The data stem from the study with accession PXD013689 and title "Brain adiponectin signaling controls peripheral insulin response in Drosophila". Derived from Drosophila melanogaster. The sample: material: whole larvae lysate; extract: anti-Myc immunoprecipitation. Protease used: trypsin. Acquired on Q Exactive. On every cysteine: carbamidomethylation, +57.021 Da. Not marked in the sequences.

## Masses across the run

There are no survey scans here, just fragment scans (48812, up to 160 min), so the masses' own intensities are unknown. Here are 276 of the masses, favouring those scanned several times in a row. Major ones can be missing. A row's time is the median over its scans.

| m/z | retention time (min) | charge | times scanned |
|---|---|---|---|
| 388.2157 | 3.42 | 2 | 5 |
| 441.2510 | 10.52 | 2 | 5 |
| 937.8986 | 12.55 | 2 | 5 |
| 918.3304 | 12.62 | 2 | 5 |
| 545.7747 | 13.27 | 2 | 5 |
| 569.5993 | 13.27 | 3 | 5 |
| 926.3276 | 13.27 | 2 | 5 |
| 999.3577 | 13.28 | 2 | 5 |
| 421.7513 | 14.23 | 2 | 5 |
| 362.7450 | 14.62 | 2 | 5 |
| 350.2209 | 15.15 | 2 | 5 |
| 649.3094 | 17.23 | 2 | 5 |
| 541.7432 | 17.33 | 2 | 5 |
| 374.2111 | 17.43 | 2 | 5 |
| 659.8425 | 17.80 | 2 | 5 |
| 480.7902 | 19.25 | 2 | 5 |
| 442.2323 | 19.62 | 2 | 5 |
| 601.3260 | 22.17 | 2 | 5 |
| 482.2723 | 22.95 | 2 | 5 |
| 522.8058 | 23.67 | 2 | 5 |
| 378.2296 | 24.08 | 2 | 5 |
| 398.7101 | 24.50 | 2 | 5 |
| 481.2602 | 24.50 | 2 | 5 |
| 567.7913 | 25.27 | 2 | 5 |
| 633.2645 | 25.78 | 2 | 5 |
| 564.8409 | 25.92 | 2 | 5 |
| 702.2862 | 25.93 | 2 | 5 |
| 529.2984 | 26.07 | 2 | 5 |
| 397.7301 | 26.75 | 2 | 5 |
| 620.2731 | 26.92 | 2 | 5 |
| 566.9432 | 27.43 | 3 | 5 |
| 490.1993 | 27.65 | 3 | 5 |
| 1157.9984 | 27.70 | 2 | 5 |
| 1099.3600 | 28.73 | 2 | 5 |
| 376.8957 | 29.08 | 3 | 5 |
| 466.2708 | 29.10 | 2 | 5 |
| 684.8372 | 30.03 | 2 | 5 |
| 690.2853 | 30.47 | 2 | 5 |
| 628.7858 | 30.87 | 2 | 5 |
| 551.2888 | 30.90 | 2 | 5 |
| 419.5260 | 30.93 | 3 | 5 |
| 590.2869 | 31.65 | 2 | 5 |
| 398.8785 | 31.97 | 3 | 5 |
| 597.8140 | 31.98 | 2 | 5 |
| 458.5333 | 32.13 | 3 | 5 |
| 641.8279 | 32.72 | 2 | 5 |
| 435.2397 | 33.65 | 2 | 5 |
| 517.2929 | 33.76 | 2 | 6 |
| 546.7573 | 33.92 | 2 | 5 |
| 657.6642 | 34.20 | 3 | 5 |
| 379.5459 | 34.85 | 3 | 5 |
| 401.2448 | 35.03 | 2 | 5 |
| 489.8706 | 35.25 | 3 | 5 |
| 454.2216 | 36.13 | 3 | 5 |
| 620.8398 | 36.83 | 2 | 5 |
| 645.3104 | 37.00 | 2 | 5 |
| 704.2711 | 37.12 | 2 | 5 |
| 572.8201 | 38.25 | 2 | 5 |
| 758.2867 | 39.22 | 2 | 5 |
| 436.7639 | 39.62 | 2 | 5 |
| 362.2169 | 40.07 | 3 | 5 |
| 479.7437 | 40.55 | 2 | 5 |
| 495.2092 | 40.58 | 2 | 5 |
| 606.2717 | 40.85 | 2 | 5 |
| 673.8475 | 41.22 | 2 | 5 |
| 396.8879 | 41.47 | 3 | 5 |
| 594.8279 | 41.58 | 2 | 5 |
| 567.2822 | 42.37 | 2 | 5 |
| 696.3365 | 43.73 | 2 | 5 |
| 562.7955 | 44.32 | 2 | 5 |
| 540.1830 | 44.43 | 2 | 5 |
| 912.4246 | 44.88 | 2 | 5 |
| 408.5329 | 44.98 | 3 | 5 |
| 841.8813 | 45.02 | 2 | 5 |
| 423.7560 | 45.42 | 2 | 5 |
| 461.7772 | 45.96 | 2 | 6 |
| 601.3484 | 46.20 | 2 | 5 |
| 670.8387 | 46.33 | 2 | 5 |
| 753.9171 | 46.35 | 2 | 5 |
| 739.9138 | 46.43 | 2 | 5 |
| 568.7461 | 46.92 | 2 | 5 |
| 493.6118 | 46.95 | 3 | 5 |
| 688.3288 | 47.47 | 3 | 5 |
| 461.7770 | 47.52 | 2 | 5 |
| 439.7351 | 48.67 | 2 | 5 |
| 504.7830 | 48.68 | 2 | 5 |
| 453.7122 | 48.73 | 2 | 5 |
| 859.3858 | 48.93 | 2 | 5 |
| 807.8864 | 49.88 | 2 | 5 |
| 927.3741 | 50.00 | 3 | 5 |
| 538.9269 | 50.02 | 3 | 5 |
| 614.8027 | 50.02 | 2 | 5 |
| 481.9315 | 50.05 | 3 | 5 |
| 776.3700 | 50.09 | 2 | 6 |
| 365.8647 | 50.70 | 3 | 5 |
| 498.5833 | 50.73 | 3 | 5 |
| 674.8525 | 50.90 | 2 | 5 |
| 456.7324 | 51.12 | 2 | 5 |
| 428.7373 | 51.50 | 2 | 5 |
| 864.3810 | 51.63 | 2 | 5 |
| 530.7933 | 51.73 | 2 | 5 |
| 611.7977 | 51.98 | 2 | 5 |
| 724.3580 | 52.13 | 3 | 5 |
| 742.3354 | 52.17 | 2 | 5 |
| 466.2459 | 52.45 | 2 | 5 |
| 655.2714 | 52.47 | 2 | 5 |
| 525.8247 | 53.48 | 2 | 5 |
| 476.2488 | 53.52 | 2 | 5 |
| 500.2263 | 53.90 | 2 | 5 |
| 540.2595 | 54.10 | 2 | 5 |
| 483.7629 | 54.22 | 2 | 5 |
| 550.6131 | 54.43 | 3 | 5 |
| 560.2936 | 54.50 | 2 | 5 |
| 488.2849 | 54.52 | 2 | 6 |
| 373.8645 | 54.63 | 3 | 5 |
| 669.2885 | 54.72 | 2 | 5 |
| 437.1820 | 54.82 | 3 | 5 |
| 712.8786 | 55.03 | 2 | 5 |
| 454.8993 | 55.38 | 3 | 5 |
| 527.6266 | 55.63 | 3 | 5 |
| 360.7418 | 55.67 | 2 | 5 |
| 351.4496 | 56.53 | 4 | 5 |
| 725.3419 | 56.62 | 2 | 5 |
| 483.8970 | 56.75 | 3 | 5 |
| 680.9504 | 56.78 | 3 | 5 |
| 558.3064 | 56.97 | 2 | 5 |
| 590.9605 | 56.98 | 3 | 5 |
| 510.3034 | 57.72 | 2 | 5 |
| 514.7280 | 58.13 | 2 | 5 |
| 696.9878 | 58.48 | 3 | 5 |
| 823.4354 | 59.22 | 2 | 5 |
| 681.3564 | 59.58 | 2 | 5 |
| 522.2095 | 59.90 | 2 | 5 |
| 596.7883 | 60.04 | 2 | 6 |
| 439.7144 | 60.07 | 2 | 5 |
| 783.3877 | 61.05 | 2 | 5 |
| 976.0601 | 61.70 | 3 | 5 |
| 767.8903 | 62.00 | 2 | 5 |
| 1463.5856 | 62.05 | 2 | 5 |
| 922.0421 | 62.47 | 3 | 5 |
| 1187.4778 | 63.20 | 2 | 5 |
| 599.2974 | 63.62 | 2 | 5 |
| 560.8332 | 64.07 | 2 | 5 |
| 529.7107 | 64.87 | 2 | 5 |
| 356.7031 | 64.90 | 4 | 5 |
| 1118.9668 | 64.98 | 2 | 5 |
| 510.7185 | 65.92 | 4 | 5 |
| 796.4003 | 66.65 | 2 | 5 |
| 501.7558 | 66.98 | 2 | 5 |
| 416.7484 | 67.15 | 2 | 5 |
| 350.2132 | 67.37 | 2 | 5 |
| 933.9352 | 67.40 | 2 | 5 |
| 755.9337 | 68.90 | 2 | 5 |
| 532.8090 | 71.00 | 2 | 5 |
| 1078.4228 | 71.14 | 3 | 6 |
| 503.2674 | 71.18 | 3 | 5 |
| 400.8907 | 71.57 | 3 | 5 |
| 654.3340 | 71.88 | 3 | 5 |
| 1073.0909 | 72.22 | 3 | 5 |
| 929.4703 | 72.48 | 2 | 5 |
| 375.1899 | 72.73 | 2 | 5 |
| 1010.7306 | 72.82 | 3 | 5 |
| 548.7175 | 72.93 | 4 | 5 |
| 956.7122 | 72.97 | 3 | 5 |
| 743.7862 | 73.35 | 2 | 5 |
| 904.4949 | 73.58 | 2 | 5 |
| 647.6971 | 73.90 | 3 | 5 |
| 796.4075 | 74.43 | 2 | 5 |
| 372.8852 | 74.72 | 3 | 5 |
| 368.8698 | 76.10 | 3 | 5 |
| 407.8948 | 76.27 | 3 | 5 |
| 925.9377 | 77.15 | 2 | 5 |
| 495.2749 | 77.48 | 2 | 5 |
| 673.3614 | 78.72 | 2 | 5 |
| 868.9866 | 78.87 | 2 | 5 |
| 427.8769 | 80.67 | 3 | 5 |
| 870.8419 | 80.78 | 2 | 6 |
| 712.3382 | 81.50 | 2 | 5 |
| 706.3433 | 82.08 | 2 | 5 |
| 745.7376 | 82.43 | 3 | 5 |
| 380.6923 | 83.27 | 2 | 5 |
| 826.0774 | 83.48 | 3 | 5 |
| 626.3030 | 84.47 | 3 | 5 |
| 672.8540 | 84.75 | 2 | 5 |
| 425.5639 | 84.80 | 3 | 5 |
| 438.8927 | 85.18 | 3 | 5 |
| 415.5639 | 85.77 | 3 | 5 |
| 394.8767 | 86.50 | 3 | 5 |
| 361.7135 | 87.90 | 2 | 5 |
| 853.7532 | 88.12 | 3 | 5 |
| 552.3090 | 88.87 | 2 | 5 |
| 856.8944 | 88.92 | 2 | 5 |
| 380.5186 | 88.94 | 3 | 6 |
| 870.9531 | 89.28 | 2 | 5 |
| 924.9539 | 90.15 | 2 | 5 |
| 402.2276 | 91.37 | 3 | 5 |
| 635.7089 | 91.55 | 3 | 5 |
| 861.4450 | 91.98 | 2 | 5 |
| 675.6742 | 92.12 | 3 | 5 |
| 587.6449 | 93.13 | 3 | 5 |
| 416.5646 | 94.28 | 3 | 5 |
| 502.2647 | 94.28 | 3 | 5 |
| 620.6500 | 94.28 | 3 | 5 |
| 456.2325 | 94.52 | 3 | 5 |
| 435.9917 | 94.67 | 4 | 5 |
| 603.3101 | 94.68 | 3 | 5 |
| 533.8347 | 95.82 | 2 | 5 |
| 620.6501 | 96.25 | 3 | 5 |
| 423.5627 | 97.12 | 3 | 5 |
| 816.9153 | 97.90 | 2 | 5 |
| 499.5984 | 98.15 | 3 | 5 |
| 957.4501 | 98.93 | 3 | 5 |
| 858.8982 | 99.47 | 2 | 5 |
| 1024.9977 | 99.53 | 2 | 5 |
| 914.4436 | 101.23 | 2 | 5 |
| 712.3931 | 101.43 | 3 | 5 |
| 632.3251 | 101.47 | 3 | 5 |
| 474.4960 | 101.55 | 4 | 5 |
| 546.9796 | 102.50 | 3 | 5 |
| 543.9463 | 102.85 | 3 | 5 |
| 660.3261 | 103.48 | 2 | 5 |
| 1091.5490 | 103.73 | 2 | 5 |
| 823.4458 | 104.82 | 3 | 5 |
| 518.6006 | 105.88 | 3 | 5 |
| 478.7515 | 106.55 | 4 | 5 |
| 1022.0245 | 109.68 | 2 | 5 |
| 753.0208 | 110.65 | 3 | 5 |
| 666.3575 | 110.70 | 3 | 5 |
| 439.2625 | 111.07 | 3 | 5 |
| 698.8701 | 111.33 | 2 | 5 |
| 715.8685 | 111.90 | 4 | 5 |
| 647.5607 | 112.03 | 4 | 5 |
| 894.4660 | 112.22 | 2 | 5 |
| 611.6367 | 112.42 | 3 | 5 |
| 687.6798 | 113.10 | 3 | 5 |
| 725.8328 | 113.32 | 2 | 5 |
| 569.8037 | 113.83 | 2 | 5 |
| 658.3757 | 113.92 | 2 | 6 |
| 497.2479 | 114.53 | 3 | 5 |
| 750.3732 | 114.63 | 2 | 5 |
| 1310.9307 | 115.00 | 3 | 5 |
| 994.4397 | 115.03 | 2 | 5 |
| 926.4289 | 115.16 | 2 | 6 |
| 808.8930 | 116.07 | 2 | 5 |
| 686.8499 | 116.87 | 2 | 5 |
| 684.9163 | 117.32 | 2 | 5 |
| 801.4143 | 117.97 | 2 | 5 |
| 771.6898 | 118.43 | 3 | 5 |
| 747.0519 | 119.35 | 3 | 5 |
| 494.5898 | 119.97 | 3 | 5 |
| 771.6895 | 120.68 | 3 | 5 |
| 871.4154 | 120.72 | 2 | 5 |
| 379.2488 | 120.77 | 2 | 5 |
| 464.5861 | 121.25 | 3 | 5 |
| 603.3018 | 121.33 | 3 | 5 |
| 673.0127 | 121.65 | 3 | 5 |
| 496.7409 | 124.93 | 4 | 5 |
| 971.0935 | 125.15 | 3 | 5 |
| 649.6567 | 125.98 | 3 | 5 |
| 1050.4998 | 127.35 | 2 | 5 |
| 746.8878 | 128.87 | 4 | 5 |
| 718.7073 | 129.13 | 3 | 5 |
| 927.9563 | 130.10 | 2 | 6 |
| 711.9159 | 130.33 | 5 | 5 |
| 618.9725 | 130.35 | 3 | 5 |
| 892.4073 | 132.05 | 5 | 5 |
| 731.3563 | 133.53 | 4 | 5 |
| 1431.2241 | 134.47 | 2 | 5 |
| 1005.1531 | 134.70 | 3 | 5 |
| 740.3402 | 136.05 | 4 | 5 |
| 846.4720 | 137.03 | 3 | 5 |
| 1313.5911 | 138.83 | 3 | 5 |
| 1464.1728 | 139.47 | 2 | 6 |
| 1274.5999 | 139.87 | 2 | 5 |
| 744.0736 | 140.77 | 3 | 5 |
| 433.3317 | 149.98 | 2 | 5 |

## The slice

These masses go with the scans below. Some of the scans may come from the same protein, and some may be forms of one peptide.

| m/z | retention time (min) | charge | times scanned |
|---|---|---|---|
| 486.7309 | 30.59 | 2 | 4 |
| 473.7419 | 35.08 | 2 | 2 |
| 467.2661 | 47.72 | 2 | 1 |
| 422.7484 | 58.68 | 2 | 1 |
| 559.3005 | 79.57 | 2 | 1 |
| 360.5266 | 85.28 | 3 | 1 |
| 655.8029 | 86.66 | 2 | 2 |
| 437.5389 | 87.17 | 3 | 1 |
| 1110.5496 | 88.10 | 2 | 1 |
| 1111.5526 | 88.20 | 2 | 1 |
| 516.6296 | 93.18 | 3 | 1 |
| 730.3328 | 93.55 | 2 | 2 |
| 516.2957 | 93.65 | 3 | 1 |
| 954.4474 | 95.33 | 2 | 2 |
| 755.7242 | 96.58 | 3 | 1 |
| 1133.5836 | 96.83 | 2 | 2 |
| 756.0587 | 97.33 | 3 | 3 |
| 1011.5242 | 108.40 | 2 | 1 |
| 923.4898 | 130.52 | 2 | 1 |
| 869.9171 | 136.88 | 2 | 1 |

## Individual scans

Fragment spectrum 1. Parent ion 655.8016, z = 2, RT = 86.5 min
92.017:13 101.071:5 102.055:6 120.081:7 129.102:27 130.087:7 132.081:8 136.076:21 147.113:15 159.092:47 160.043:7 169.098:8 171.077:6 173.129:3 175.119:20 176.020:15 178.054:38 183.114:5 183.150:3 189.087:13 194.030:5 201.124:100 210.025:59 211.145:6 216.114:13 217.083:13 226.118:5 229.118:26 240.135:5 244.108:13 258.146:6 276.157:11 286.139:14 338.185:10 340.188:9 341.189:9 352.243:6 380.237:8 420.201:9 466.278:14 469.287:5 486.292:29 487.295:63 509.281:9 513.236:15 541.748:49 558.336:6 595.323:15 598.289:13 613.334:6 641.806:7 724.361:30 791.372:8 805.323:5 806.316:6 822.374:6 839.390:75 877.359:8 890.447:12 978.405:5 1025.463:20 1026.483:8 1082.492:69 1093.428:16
Candidate: DLGWDEEKYR (secure, 99%)
Matched peaks: 102.055 (Imm-E); 136.076 (Imm-Y); 159.092 (Imm-W); 175.119 (y1); 201.124 (a2); 216.114 (internal GW-CO); 229.118 (b2); 244.108 (internal GW); 258.146 (a3); 286.139 (b3); 338.185 (y2); 420.201 (y6 2+); 466.278 (y3); 513.236 (y7 2+); 541.748 (y8 2+); 595.323 (y4); 598.289 (y9 2+); 724.361 (y5); 839.390 (y6); 1025.463 (y7); 1082.492 (y8)

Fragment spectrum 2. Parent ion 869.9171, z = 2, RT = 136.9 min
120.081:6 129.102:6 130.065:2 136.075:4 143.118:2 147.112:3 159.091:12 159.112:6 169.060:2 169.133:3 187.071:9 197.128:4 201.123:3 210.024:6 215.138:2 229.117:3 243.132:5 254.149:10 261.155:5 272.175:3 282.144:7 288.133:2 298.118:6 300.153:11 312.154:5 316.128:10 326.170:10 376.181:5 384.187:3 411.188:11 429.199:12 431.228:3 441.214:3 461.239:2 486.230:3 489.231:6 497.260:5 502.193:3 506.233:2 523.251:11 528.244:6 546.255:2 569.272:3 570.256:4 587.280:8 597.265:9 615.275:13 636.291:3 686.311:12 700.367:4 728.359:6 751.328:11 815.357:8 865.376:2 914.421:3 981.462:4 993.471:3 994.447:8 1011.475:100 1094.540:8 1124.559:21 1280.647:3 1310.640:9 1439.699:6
Candidate: EGIEWIPVEYFDNK (secure, 99%)
Matched peaks: 120.081 (Imm-F); 129.102 (y1-H2O); 136.075 (Imm-Y); 147.112 (y1); 159.091 (Imm-W); 169.060 (b2-H2O); 169.133 (internal PV-CO); 187.071 (b2); 197.128 (internal PV); 201.123 (internal VE-CO); 215.138 (internal IE-CO); 229.117 (internal VE); 243.132 (internal IE); 261.155 (y2); 282.144 (b3-H2O); 288.133 (internal EW-CO); 298.118 (internal EW-H2O); 300.153 (b3); 316.128 (internal EW); 326.170 (internal PVE); 376.181 (y3); 411.188 (b4-H2O); 429.199 (b4); 486.230 (internal GIEW); 489.231 (internal PVEY); 523.251 (y4); 587.280 (a5); 597.265 (b5-H2O); 615.275 (b5); 686.311 (y5); 700.367 (a6); 728.359 (b6); 751.328 (internal PVEYFD); 815.357 (y6); 914.421 (y7); 993.471 (y8-H2O); 994.447 (y8-NH3); 1011.475 (y8); 1124.559 (y9); 1310.640 (y10)

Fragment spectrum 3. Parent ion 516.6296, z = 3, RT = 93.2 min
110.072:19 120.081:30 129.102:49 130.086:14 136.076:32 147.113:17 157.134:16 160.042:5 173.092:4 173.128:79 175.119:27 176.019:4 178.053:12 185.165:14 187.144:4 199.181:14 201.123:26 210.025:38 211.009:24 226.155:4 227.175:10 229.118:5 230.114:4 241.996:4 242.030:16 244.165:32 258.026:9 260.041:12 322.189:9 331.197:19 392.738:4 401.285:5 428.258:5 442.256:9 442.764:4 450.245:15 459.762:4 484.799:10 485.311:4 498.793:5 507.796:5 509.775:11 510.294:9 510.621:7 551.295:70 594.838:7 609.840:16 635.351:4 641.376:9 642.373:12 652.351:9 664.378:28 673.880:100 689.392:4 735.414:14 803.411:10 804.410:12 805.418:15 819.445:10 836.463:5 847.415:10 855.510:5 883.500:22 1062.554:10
Candidate: SLKRPETAITQFR at M+1 (secure, 99%)
Matched peaks: 120.081 (Imm-F); 173.092 (internal TA); 173.128 (a2); 175.119 (y1); 201.123 (b2); 230.114 (internal TQ); 322.189 (y2); 442.256 (b8 2+); 450.245 (y3); 498.793 (b9 2+); 510.294 (parent-H2O 3+); 510.621 (parent-NH3 3+); 551.295 (y4); 609.840 (y10 2+); 664.378 (y5); 673.880 (y11 2+); 735.414 (y6); 819.445 (y7-NH3); 836.463 (y7); 855.510 (a8); 883.500 (b8); 1062.554 (y9)

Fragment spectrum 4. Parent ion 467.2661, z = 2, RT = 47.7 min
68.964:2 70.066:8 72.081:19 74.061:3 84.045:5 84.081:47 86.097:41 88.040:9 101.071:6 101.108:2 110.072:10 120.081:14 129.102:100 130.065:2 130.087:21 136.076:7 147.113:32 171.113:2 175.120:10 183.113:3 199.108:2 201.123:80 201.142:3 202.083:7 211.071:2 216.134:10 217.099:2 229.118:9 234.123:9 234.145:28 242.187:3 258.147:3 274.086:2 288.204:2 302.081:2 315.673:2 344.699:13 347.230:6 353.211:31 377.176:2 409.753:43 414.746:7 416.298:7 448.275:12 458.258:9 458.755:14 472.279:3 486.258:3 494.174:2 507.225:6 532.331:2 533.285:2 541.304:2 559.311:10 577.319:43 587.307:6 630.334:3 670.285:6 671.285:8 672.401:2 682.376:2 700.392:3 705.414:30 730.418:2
Candidate: DLKETLSK (secure, 99%)
Matched peaks: 74.061 (Imm-T); 84.045 (Imm-E-H2O); 84.081 (Imm-K-NH3); 86.097 (Imm-L/I); 88.040 (a1); 101.108 (Imm-K); 129.102 (y1-H2O); 130.087 (y1-NH3); 147.113 (y1); 201.123 (a2); 216.134 (y2-H2O); 229.118 (b2); 234.145 (y2); 242.187 (internal LK); 258.147 (internal KE); 344.699 (y6-NH3 2+); 347.230 (y3); 353.211 (y6 2+); 409.753 (y7 2+); 448.275 (y4); 458.258 (parent-H2O 2+); 458.755 (parent-NH3 2+); 472.279 (internal LKET); 486.258 (b4); 559.311 (y5-H2O); 577.319 (y5); 587.307 (b5); 682.376 (b6-H2O); 700.392 (b6); 705.414 (y6)

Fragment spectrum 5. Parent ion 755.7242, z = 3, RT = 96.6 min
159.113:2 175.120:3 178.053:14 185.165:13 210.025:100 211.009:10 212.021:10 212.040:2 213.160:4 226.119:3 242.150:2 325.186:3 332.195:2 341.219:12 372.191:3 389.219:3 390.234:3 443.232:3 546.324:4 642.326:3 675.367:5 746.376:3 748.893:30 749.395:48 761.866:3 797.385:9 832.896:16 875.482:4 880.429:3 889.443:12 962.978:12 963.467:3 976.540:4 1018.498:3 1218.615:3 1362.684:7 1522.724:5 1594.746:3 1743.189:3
Candidate: VLQFIAACSGNQTTVEGVKDK (secure, 99%)
Matched peaks: 185.165 (a2); 213.160 (b2); 332.195 (internal FIA); 341.219 (b3); 389.219 (internal LQF); 390.234 (y3); 546.324 (y5); 675.367 (y6); 761.866 (y14 2+); 797.385 (y15 2+); 832.896 (y16 2+); 875.482 (y8); 880.429 (y17-H2O 2+); 889.443 (y17 2+); 962.978 (y18 2+); 976.540 (y9); 1018.498 (y19-NH3 2+); 1218.615 (y11); 1362.684 (y13); 1522.724 (y14)

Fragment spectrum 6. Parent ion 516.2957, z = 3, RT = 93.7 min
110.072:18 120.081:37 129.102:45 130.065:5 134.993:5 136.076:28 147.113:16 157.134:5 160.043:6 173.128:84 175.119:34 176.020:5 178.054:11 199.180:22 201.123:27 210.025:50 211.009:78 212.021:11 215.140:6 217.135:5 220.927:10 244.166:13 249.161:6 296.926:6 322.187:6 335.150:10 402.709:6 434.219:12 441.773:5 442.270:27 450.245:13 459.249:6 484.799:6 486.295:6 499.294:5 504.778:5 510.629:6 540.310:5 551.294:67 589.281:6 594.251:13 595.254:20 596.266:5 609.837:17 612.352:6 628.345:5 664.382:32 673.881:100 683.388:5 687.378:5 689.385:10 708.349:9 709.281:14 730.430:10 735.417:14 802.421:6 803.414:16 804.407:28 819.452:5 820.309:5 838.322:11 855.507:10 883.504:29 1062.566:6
Candidate: SLKRPETAITQFR (secure, 99%)
Matched peaks: 120.081 (Imm-F); 173.128 (a2); 175.119 (y1); 201.123 (b2); 215.140 (internal IT); 322.187 (y2); 450.245 (y3); 510.629 (parent-NH3 3+); 540.310 (b10-H2O 2+); 551.294 (y4); 609.837 (y10 2+); 664.382 (y5); 673.881 (y11 2+); 730.430 (y12 2+); 735.417 (y6); 819.452 (y7-NH3); 855.507 (a8); 883.504 (b8); 1062.566 (y9)

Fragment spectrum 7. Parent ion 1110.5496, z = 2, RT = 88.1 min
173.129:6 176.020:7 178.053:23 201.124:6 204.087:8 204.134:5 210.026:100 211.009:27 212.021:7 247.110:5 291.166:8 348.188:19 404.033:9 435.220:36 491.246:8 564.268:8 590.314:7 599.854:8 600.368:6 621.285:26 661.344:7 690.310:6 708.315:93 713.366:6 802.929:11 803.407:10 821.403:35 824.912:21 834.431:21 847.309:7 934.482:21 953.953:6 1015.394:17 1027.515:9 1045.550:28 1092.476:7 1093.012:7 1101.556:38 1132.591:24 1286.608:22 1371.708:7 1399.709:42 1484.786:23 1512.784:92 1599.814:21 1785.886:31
Candidate: SLIEENRGQCVLISGESGSGK (secure, 99%)
Matched peaks: 173.129 (a2); 201.124 (b2); 204.134 (y2); 291.166 (y3); 348.188 (y4); 435.220 (y5); 564.268 (y6); 621.285 (y7); 690.310 (y8-H2O); 708.315 (y8); 821.403 (y9); 824.912 (y16 2+); 934.482 (y10); 953.953 (y18 2+); 1027.515 (b9); 1101.556 (parent-H2O 2+); 1286.608 (b11); 1371.708 (a12); 1399.709 (b12); 1484.786 (a13); 1512.784 (b13); 1599.814 (b14); 1785.886 (b16)

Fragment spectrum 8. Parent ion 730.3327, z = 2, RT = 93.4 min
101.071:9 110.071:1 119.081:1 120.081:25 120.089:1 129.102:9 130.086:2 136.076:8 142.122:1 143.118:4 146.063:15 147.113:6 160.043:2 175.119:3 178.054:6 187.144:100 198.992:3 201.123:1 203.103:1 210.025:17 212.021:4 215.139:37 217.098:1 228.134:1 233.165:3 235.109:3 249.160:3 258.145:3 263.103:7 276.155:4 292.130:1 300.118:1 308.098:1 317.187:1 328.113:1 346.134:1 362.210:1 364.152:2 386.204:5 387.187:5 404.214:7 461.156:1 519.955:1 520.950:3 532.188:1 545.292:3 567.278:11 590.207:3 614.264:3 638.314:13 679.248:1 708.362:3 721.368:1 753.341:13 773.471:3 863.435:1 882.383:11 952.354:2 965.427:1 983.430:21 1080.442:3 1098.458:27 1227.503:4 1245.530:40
Candidate: TLFDTEDAYQEK (secure, 99%)
Matched peaks: 101.071 (Imm-Q); 120.081 (Imm-F); 129.102 (y1-H2O); 130.086 (y1-NH3); 136.076 (Imm-Y); 147.113 (y1); 187.144 (a2); 215.139 (b2); 235.109 (internal AY); 258.145 (y2-H2O); 263.103 (internal FD); 276.155 (y2); 292.130 (internal YQ); 362.210 (b3); 364.152 (internal FDT); 386.204 (y3-H2O); 387.187 (y3-NH3); 404.214 (y3); 567.278 (y4); 614.264 (y10-H2O 2+); 638.314 (y5); 753.341 (y6); 882.383 (y7); 965.427 (y8-H2O); 983.430 (y8); 1080.442 (y9-H2O); 1098.458 (y9); 1245.530 (y10)

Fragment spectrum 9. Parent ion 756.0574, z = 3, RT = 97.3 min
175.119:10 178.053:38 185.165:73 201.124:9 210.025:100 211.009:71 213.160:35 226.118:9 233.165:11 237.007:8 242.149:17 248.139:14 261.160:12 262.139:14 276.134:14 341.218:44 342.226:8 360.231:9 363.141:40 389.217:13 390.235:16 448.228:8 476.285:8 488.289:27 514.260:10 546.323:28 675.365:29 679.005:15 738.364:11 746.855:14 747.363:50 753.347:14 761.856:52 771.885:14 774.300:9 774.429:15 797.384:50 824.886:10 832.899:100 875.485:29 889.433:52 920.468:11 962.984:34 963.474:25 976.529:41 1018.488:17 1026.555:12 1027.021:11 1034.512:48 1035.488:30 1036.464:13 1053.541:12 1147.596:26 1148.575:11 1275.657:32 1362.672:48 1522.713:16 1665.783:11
Candidate: VLQFIAACSGNQTTVEGVKDK at M+1 (secure, 99%)
Matched peaks: 185.165 (a2); 201.124 (internal TV); 213.160 (b2); 233.165 (internal FI-CO); 242.149 (internal LQ); 248.139 (internal QF-CO); 261.160 (internal FI); 262.139 (y2); 276.134 (internal QF); 341.218 (b3); 389.217 (internal LQF); 390.235 (y3); 488.289 (b4); 546.323 (y5); 675.365 (y6); 753.347 (y14-NH3 2+); 761.856 (y14 2+); 774.429 (y7); 797.384 (y15 2+); 832.899 (y16 2+); 875.485 (y8); 889.433 (y17 2+); 962.984 (y18 2+); 976.529 (y9); 1018.488 (y19-NH3 2+); 1027.021 (y19 2+); 1275.657 (y12); 1362.672 (y13); 1522.713 (y14)

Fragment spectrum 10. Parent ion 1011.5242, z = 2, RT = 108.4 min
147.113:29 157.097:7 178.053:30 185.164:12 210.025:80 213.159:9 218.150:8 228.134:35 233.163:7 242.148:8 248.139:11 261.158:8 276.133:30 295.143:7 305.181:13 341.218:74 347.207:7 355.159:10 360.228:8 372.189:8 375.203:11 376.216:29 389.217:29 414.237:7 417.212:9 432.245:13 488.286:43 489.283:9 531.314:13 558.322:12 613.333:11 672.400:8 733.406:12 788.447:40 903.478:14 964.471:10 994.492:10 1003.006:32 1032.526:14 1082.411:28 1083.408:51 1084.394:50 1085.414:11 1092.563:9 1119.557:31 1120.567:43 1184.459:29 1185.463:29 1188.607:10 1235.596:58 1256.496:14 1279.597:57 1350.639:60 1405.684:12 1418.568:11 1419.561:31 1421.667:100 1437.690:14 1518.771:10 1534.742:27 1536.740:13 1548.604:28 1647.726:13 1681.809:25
Relative to scan 5, this peptide measures about 243.12 Da lighter. The peaks in common include scan 5's b2 and b3. Moved by the same mass: scan 5's y3 to 147.113 (y1 here), y6 to 432.245 (y4 here), y13 to 1119.557 (y11 here), y14 to 1279.597 (y12 here).
Candidate: VLQFIAACSGNQTTVEGVK (secure, 99%)
Matched peaks: 147.113 (y1); 185.164 (a2); 213.159 (b2); 341.218 (b3); 389.217 (internal LQF); 414.237 (y4-H2O); 432.245 (y4); 488.286 (b4); 531.314 (y5); 672.400 (b6); 733.406 (y7); 903.478 (b8); 1003.006 (parent-NH3 2+); 1032.526 (y10); 1119.557 (y11); 1120.567 (y11 isotope); 1279.597 (y12); 1350.639 (y13); 1421.667 (y14); 1534.742 (y15); 1681.809 (y16)

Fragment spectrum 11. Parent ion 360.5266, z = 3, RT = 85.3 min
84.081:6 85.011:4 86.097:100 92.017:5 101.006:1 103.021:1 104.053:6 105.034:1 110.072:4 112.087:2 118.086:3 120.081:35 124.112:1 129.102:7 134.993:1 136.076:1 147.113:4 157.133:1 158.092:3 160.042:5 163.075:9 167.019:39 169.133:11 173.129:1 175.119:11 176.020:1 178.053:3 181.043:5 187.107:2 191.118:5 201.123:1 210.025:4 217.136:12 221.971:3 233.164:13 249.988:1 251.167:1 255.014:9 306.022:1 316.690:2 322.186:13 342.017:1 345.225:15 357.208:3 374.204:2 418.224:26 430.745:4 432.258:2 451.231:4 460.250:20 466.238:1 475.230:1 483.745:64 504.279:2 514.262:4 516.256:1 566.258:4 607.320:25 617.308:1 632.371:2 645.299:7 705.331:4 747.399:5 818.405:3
Candidate: IMLRDEFR (secure, 99%)
Matched peaks: 86.097 (Imm-L/I); 104.053 (Imm-M); 112.087 (Imm-R-NH3); 120.081 (Imm-F); 158.092 (y1-NH3); 175.119 (y1); 217.136 (a2); 322.186 (y2); 418.224 (y6 2+); 451.231 (y3); 475.230 (y7-NH3 2+); 483.745 (y7 2+); 514.262 (internal LRDE); 516.256 (internal MLRD); 566.258 (y4); 705.331 (y5-NH3)

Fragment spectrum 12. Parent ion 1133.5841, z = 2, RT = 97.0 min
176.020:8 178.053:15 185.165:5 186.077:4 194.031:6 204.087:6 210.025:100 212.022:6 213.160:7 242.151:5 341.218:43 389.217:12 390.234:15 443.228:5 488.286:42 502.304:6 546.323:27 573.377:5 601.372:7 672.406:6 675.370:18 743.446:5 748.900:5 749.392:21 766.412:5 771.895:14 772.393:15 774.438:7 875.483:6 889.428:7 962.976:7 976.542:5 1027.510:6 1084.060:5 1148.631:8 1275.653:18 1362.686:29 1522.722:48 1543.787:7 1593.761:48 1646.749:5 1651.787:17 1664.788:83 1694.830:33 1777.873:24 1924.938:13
Candidate: VLQFIAACSGNQTTVEGVKDK at M+1 (secure, 99%)
Matched peaks: 185.165 (a2); 213.160 (b2); 242.151 (internal LQ); 341.218 (b3); 389.217 (internal LQF); 390.234 (y3); 488.286 (b4); 502.304 (internal LQFI); 546.323 (y5); 573.377 (a5); 601.372 (b5); 672.406 (b6); 675.370 (y6); 743.446 (b7); 774.438 (y7); 875.483 (y8); 962.976 (y18 2+); 976.542 (y9); 1275.653 (y12); 1362.686 (y13); 1522.722 (y14); 1593.761 (y15); 1664.788 (y16); 1777.873 (y17); 1924.938 (y18)

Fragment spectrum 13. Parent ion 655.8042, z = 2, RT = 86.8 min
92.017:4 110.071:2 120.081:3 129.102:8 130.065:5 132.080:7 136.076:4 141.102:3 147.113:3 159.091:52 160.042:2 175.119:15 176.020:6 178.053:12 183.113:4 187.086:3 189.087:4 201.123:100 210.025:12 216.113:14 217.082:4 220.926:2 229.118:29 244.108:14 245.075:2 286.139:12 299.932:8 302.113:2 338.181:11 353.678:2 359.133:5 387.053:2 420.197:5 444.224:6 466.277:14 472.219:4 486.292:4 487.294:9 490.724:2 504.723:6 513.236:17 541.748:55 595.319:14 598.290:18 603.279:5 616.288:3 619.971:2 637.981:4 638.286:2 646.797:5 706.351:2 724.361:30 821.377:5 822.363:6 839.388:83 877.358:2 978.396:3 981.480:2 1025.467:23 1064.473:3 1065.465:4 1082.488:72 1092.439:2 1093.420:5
Same precursor as scan 1 and at about the same time. Shared peaks include scan 1's y5, y6, y6 2+, y7, y7 2+, y8, y8 2+ and y9 2+.
Candidate: DLGWDEEKYR (secure, 99%)
Matched peaks: 136.076 (Imm-Y); 159.091 (Imm-W); 175.119 (y1); 201.123 (a2); 216.113 (internal GW-CO); 217.082 (internal DE-CO); 229.118 (b2); 244.108 (internal GW); 245.075 (internal DE); 286.139 (b3); 302.113 (internal WD); 338.181 (y2); 353.678 (y5-H2O 2+); 359.133 (internal GWD); 420.197 (y6 2+); 444.224 (a4); 466.277 (y3); 472.219 (b4); 504.723 (y7-NH3 2+); 513.236 (y7 2+); 541.748 (y8 2+); 595.319 (y4); 598.290 (y9 2+); 646.797 (parent-H2O 2+); 706.351 (y5-H2O); 724.361 (y5); 821.377 (y6-H2O); 822.363 (y6-NH3); 839.388 (y6); 1025.467 (y7); 1064.473 (y8-H2O); 1065.465 (y8-NH3); 1082.488 (y8)

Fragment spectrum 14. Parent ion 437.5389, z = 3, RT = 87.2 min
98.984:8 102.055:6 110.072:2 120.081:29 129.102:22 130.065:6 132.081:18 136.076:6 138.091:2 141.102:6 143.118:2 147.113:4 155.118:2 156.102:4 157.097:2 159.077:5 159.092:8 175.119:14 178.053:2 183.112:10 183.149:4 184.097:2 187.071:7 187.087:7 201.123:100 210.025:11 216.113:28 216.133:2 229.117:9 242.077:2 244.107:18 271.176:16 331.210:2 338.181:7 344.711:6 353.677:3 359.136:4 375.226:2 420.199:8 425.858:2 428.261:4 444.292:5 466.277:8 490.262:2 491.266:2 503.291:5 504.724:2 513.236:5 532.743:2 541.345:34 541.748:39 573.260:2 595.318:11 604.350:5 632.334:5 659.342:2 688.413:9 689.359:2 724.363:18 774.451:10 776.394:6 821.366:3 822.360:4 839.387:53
Same neutral mass as scan 13, in a different charge state and at about the same time. The peaks in common include that scan's y2, y3, y4, y5, y6, y6 2+, y7 2+ and y8 2+.
Candidate: DLGWDEEKYR (secure, 99%)
Matched peaks: 102.055 (Imm-E); 136.076 (Imm-Y); 159.092 (Imm-W); 175.119 (y1); 201.123 (a2); 216.113 (internal GW-CO); 229.117 (b2); 244.107 (internal GW); 338.181 (y2); 353.677 (y5-H2O 2+); 359.136 (internal GWD); 420.199 (y6 2+); 466.277 (y3); 504.724 (y7-NH3 2+); 513.236 (y7 2+); 532.743 (y8-H2O 2+); 541.748 (y8 2+); 595.318 (y4); 724.363 (y5); 822.360 (y6-NH3); 839.387 (y6)

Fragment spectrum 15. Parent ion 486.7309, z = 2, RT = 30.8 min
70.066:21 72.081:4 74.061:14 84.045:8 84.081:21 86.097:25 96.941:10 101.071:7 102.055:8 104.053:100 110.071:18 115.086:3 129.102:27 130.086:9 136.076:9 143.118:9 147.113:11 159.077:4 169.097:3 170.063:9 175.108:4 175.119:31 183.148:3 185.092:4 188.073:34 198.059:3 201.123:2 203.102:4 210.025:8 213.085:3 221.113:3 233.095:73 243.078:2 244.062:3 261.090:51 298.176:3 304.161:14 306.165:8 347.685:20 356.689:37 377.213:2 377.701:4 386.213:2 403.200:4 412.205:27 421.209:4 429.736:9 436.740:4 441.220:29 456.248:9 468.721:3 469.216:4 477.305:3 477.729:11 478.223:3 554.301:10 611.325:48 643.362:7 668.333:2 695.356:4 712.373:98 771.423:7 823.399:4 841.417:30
Candidate: METGLHER (secure, 99%)
Matched peaks: 74.061 (Imm-T); 84.045 (Imm-E-H2O); 86.097 (Imm-L/I); 102.055 (Imm-E); 104.053 (Imm-M); 110.071 (Imm-H); 159.077 (internal TG); 175.119 (y1); 233.095 (a2); 243.078 (b2-H2O); 261.090 (b2); 304.161 (y2); 306.165 (y5 2+); 347.685 (y6-H2O 2+); 356.689 (y6 2+); 412.205 (y7-H2O 2+); 421.209 (y7 2+); 441.220 (y3); 477.729 (parent-H2O 2+); 478.223 (parent-NH3 2+); 554.301 (y4); 611.325 (y5); 712.373 (y6); 823.399 (y7-H2O); 841.417 (y7)

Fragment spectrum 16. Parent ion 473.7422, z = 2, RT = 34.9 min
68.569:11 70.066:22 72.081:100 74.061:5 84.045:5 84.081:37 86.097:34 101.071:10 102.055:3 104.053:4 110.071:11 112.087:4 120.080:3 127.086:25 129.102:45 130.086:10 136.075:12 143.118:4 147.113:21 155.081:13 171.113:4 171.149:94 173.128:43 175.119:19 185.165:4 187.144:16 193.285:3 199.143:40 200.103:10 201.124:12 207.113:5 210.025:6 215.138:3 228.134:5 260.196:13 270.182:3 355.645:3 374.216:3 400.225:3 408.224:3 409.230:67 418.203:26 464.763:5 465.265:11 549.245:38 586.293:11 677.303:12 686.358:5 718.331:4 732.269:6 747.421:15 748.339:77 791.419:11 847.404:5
Candidate: VVAQMGGER (secure, 99%)
Matched peaks: 72.081 (Imm-V); 84.045 (Imm-E-H2O); 101.071 (Imm-Q); 102.055 (Imm-E); 104.053 (Imm-M); 112.087 (Imm-R-NH3); 143.118 (internal VA-CO); 171.113 (internal VA); 171.149 (a2); 175.119 (y1); 199.143 (b2); 200.103 (internal AQ); 270.182 (b3); 418.203 (y4); 549.245 (y5); 586.293 (b6); 677.303 (y6); 748.339 (y7); 847.404 (y8)

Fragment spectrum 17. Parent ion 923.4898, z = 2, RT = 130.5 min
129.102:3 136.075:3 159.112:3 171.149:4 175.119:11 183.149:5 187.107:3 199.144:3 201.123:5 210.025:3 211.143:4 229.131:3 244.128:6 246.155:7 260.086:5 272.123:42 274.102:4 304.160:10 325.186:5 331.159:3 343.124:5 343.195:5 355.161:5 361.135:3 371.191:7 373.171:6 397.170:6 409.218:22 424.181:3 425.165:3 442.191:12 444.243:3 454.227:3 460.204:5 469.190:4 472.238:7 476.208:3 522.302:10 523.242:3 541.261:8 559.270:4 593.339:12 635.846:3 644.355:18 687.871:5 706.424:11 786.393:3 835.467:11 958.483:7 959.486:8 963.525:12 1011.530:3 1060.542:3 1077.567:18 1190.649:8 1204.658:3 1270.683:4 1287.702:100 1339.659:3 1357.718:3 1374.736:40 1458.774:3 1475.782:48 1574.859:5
Candidate: GDVVTSPLNQELAIYAR (secure, 99%)
Matched peaks: 136.075 (Imm-Y); 171.149 (internal VV-CO); 175.119 (y1); 183.149 (internal PL-CO); 199.144 (internal VV); 201.123 (internal VT); 211.143 (internal PL); 229.131 (y2-NH3); 244.128 (a3); 246.155 (y2); 272.123 (b3); 325.186 (internal PLN); 343.195 (a4); 371.191 (b4); 409.218 (y3); 444.243 (a5); 454.227 (b5-H2O); 472.238 (b5); 522.302 (y4); 541.261 (b6-H2O); 559.270 (b6); 593.339 (y5); 635.846 (y11-NH3 2+); 644.355 (y11 2+); 687.871 (y12 2+); 706.424 (y6); 835.467 (y7); 963.525 (y8); 1060.542 (y9-NH3); 1077.567 (y9); 1190.649 (y10); 1270.683 (y11-NH3); 1287.702 (y11); 1357.718 (y12-NH3); 1374.736 (y12); 1475.782 (y13); 1574.859 (y14)

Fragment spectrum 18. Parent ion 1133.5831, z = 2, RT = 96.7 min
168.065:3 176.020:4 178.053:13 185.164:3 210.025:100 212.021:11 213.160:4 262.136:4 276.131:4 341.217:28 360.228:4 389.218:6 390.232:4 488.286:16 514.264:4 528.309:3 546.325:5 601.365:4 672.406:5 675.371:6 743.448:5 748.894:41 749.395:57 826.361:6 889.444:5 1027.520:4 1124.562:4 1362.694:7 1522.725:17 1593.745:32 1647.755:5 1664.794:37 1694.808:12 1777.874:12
Candidate: VLQFIAACSGNQTTVEGVKDK at M+1 (secure, 99%)
Matched peaks: 185.164 (a2); 213.160 (b2); 262.136 (y2); 341.217 (b3); 389.218 (internal LQF); 390.232 (y3); 488.286 (b4); 528.309 (y5-H2O); 546.325 (y5); 601.365 (b5); 672.406 (b6); 675.371 (y6); 743.448 (b7); 889.444 (y17 2+); 1124.562 (parent-NH3 2+); 1362.694 (y13); 1522.725 (y14); 1593.745 (y15); 1647.755 (y16-NH3); 1664.794 (y16); 1777.874 (y17)

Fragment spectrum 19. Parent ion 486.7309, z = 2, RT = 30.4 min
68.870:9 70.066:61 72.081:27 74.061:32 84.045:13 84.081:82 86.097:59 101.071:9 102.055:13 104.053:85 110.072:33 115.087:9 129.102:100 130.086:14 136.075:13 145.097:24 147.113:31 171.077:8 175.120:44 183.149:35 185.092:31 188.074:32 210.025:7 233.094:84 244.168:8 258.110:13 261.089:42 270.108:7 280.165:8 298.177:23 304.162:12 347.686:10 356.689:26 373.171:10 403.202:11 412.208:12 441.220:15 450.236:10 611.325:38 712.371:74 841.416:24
The same precursor as scan 15 and at about the same time. Recurring here: scan 15's b2, y1, y2, y3, y5, y6, y6 2+ and y7.
Candidate: METGLHER (secure, 99%)
Matched peaks: 74.061 (Imm-T); 84.045 (Imm-E-H2O); 86.097 (Imm-L/I); 102.055 (Imm-E); 104.053 (Imm-M); 110.072 (Imm-H); 175.120 (y1); 233.094 (a2); 261.089 (b2); 304.162 (y2); 347.686 (y6-H2O 2+); 356.689 (y6 2+); 412.208 (y7-H2O 2+); 441.220 (y3); 611.325 (y5); 712.371 (y6); 841.416 (y7)

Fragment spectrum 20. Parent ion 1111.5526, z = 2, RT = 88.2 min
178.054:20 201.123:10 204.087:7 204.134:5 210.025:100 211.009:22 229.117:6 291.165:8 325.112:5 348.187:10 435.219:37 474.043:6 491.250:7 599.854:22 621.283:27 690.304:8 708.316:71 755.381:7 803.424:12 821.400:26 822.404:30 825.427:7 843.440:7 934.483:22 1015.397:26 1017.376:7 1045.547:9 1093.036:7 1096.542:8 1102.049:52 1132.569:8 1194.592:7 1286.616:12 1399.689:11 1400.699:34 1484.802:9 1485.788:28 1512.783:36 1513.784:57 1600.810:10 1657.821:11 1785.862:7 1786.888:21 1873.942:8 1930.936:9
Candidate: SLIEENRGQCVLISGESGSGK at M+2 (probable, 90%)
Matched peaks: 201.123 (b2); 204.134 (y2); 291.165 (y3); 348.187 (y4); 435.219 (y5); 621.283 (y7); 690.304 (y8-H2O); 708.316 (y8); 821.400 (y9); 822.404 (y9 isotope); 934.483 (y10); 1286.616 (b11); 1399.689 (b12); 1400.699 (b12 isotope); 1512.783 (b13); 1513.784 (b13 isotope)

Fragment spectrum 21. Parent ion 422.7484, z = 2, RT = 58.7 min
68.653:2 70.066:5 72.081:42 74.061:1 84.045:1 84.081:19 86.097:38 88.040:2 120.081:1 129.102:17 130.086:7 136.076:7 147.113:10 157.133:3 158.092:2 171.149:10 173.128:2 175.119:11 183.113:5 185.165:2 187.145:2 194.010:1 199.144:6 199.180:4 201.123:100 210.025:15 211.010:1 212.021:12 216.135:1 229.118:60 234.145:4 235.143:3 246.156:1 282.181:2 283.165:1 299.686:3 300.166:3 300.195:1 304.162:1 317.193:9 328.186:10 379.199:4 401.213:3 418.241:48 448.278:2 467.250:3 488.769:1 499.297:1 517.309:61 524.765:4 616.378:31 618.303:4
Candidate: DLVVTAAR (secure, 99%)
Matched peaks: 72.081 (Imm-V); 74.061 (Imm-T); 86.097 (Imm-L/I); 88.040 (a1); 158.092 (y1-NH3); 171.149 (internal VV-CO); 175.119 (y1); 199.144 (internal VV); 201.123 (a2); 229.118 (b2); 246.156 (y2); 299.686 (y6-H2O 2+); 300.166 (y3-NH3); 300.195 (a3); 317.193 (y3); 328.186 (b3); 401.213 (y4-NH3); 418.241 (y4); 499.297 (y5-H2O); 517.309 (y5); 616.378 (y6)

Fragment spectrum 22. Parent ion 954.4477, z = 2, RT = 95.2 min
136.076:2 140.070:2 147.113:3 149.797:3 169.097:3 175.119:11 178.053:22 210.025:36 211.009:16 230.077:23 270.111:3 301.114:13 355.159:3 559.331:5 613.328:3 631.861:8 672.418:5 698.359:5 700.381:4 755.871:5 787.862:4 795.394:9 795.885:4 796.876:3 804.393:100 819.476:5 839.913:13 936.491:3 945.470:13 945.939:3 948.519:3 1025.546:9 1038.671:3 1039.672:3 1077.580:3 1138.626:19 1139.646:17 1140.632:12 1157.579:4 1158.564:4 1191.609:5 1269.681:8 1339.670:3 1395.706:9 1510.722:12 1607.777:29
Candidate: NDAPN(deam)GFNEEFIANAKR (secure, 99%)
Matched peaks: 169.097 (internal AP); 175.119 (y1); 230.077 (b2); 270.111 (internal PN(deam)G); 301.114 (b3); 559.331 (y5); 672.418 (y6); 698.359 (y12 2+); 755.871 (y13 2+); 795.394 (y14-H2O 2+); 795.885 (y14-NH3 2+); 804.393 (y14 2+); 819.476 (y7); 839.913 (y15 2+); 945.939 (parent-NH3 2+); 948.519 (y8); 1077.580 (y9); 1191.609 (y10); 1395.706 (y12); 1510.722 (y13); 1607.777 (y14)

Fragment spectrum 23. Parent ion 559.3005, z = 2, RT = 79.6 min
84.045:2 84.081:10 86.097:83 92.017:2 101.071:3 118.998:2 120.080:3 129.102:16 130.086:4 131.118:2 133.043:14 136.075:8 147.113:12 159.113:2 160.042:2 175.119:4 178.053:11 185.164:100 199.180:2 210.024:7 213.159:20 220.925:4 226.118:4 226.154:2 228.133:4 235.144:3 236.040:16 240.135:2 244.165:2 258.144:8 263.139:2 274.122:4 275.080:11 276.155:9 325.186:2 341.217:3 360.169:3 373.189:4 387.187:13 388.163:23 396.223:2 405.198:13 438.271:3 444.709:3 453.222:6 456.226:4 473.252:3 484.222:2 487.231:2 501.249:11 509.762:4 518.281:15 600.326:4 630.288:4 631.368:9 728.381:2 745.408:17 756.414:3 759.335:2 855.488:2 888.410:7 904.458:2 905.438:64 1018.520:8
Candidate: VICNLIEEK (secure, 99%)
Matched peaks: 84.045 (Imm-E-H2O); 84.081 (Imm-K-NH3); 86.097 (Imm-L/I); 129.102 (y1-H2O); 130.086 (y1-NH3); 133.043 (Imm-C(cam)); 147.113 (y1); 185.164 (a2); 213.159 (b2); 228.133 (internal NL); 258.144 (y2-H2O); 274.122 (internal IC); 275.080 (internal CN); 276.155 (y2); 341.217 (internal NLI); 373.189 (b3); 387.187 (y3-H2O); 388.163 (internal ICN); 405.198 (y3); 444.709 (y7-NH3 2+); 453.222 (y7 2+); 487.231 (b4); 501.249 (internal ICNL); 509.762 (y8 2+); 518.281 (y4); 631.368 (y5); 728.381 (y6-NH3); 745.408 (y6); 888.410 (y7-NH3); 905.438 (y7); 1018.520 (y8)

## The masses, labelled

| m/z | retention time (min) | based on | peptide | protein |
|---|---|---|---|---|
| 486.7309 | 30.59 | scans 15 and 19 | METGLHER | Myo61F |
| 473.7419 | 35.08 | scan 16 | VVAQMGGER | Myo61F |
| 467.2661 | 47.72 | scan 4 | DLKETLSK | Myo61F |
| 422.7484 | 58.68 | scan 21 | DLVVTAAR | Myo61F |
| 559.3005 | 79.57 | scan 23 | VICNLIEEK | Myo61F |
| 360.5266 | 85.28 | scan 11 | IMLRDEFR | Myo61F |
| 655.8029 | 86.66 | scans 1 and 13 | DLGWDEEKYR | Myo61F |
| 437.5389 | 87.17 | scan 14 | DLGWDEEKYR | Myo61F |
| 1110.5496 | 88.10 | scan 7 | SLIEENRGQCVLISGESGSGK | Myo61F |
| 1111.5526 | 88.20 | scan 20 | SLIEENRGQCVLISGESGSGK at M+2 | Myo61F |
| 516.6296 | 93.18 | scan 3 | SLKRPETAITQFR at M+1 | Myo61F |
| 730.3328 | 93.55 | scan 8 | TLFDTEDAYQEK | Myo61F |
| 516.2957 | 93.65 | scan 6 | SLKRPETAITQFR | Myo61F |
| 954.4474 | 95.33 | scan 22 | NDAPN(deam)GFNEEFIANAKR | Myo61F |
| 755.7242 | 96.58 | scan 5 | VLQFIAACSGNQTTVEGVKDK | Myo61F |
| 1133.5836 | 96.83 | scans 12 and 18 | VLQFIAACSGNQTTVEGVKDK at M+1 | Myo61F |
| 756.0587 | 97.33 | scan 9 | VLQFIAACSGNQTTVEGVKDK at M+1 | Myo61F |
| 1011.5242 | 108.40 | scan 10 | VLQFIAACSGNQTTVEGVK | Myo61F |
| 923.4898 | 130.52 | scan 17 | GDVVTSPLNQELAIYAR | Myo61F |
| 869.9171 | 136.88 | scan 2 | EGIEWIPVEYFDNK | Myo61F |

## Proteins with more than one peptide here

- Scans 1, 2, 3, 4, 5, 6, 7, 8, 9, 10, 11, 12, 13, 14, 15, 16, 17, 18, 19, 20, 21, 22 and 23: 15 peptides of Unconventional myosin IC (Myo61F, Q23979). These scans cover residues 10-17, 100-120, 127-147, 201-209, 306-313, 335-351, 434-456, 506-513, 539-546, 563-575, 672-681, 694-705 and 770-786 of its 1035 residues.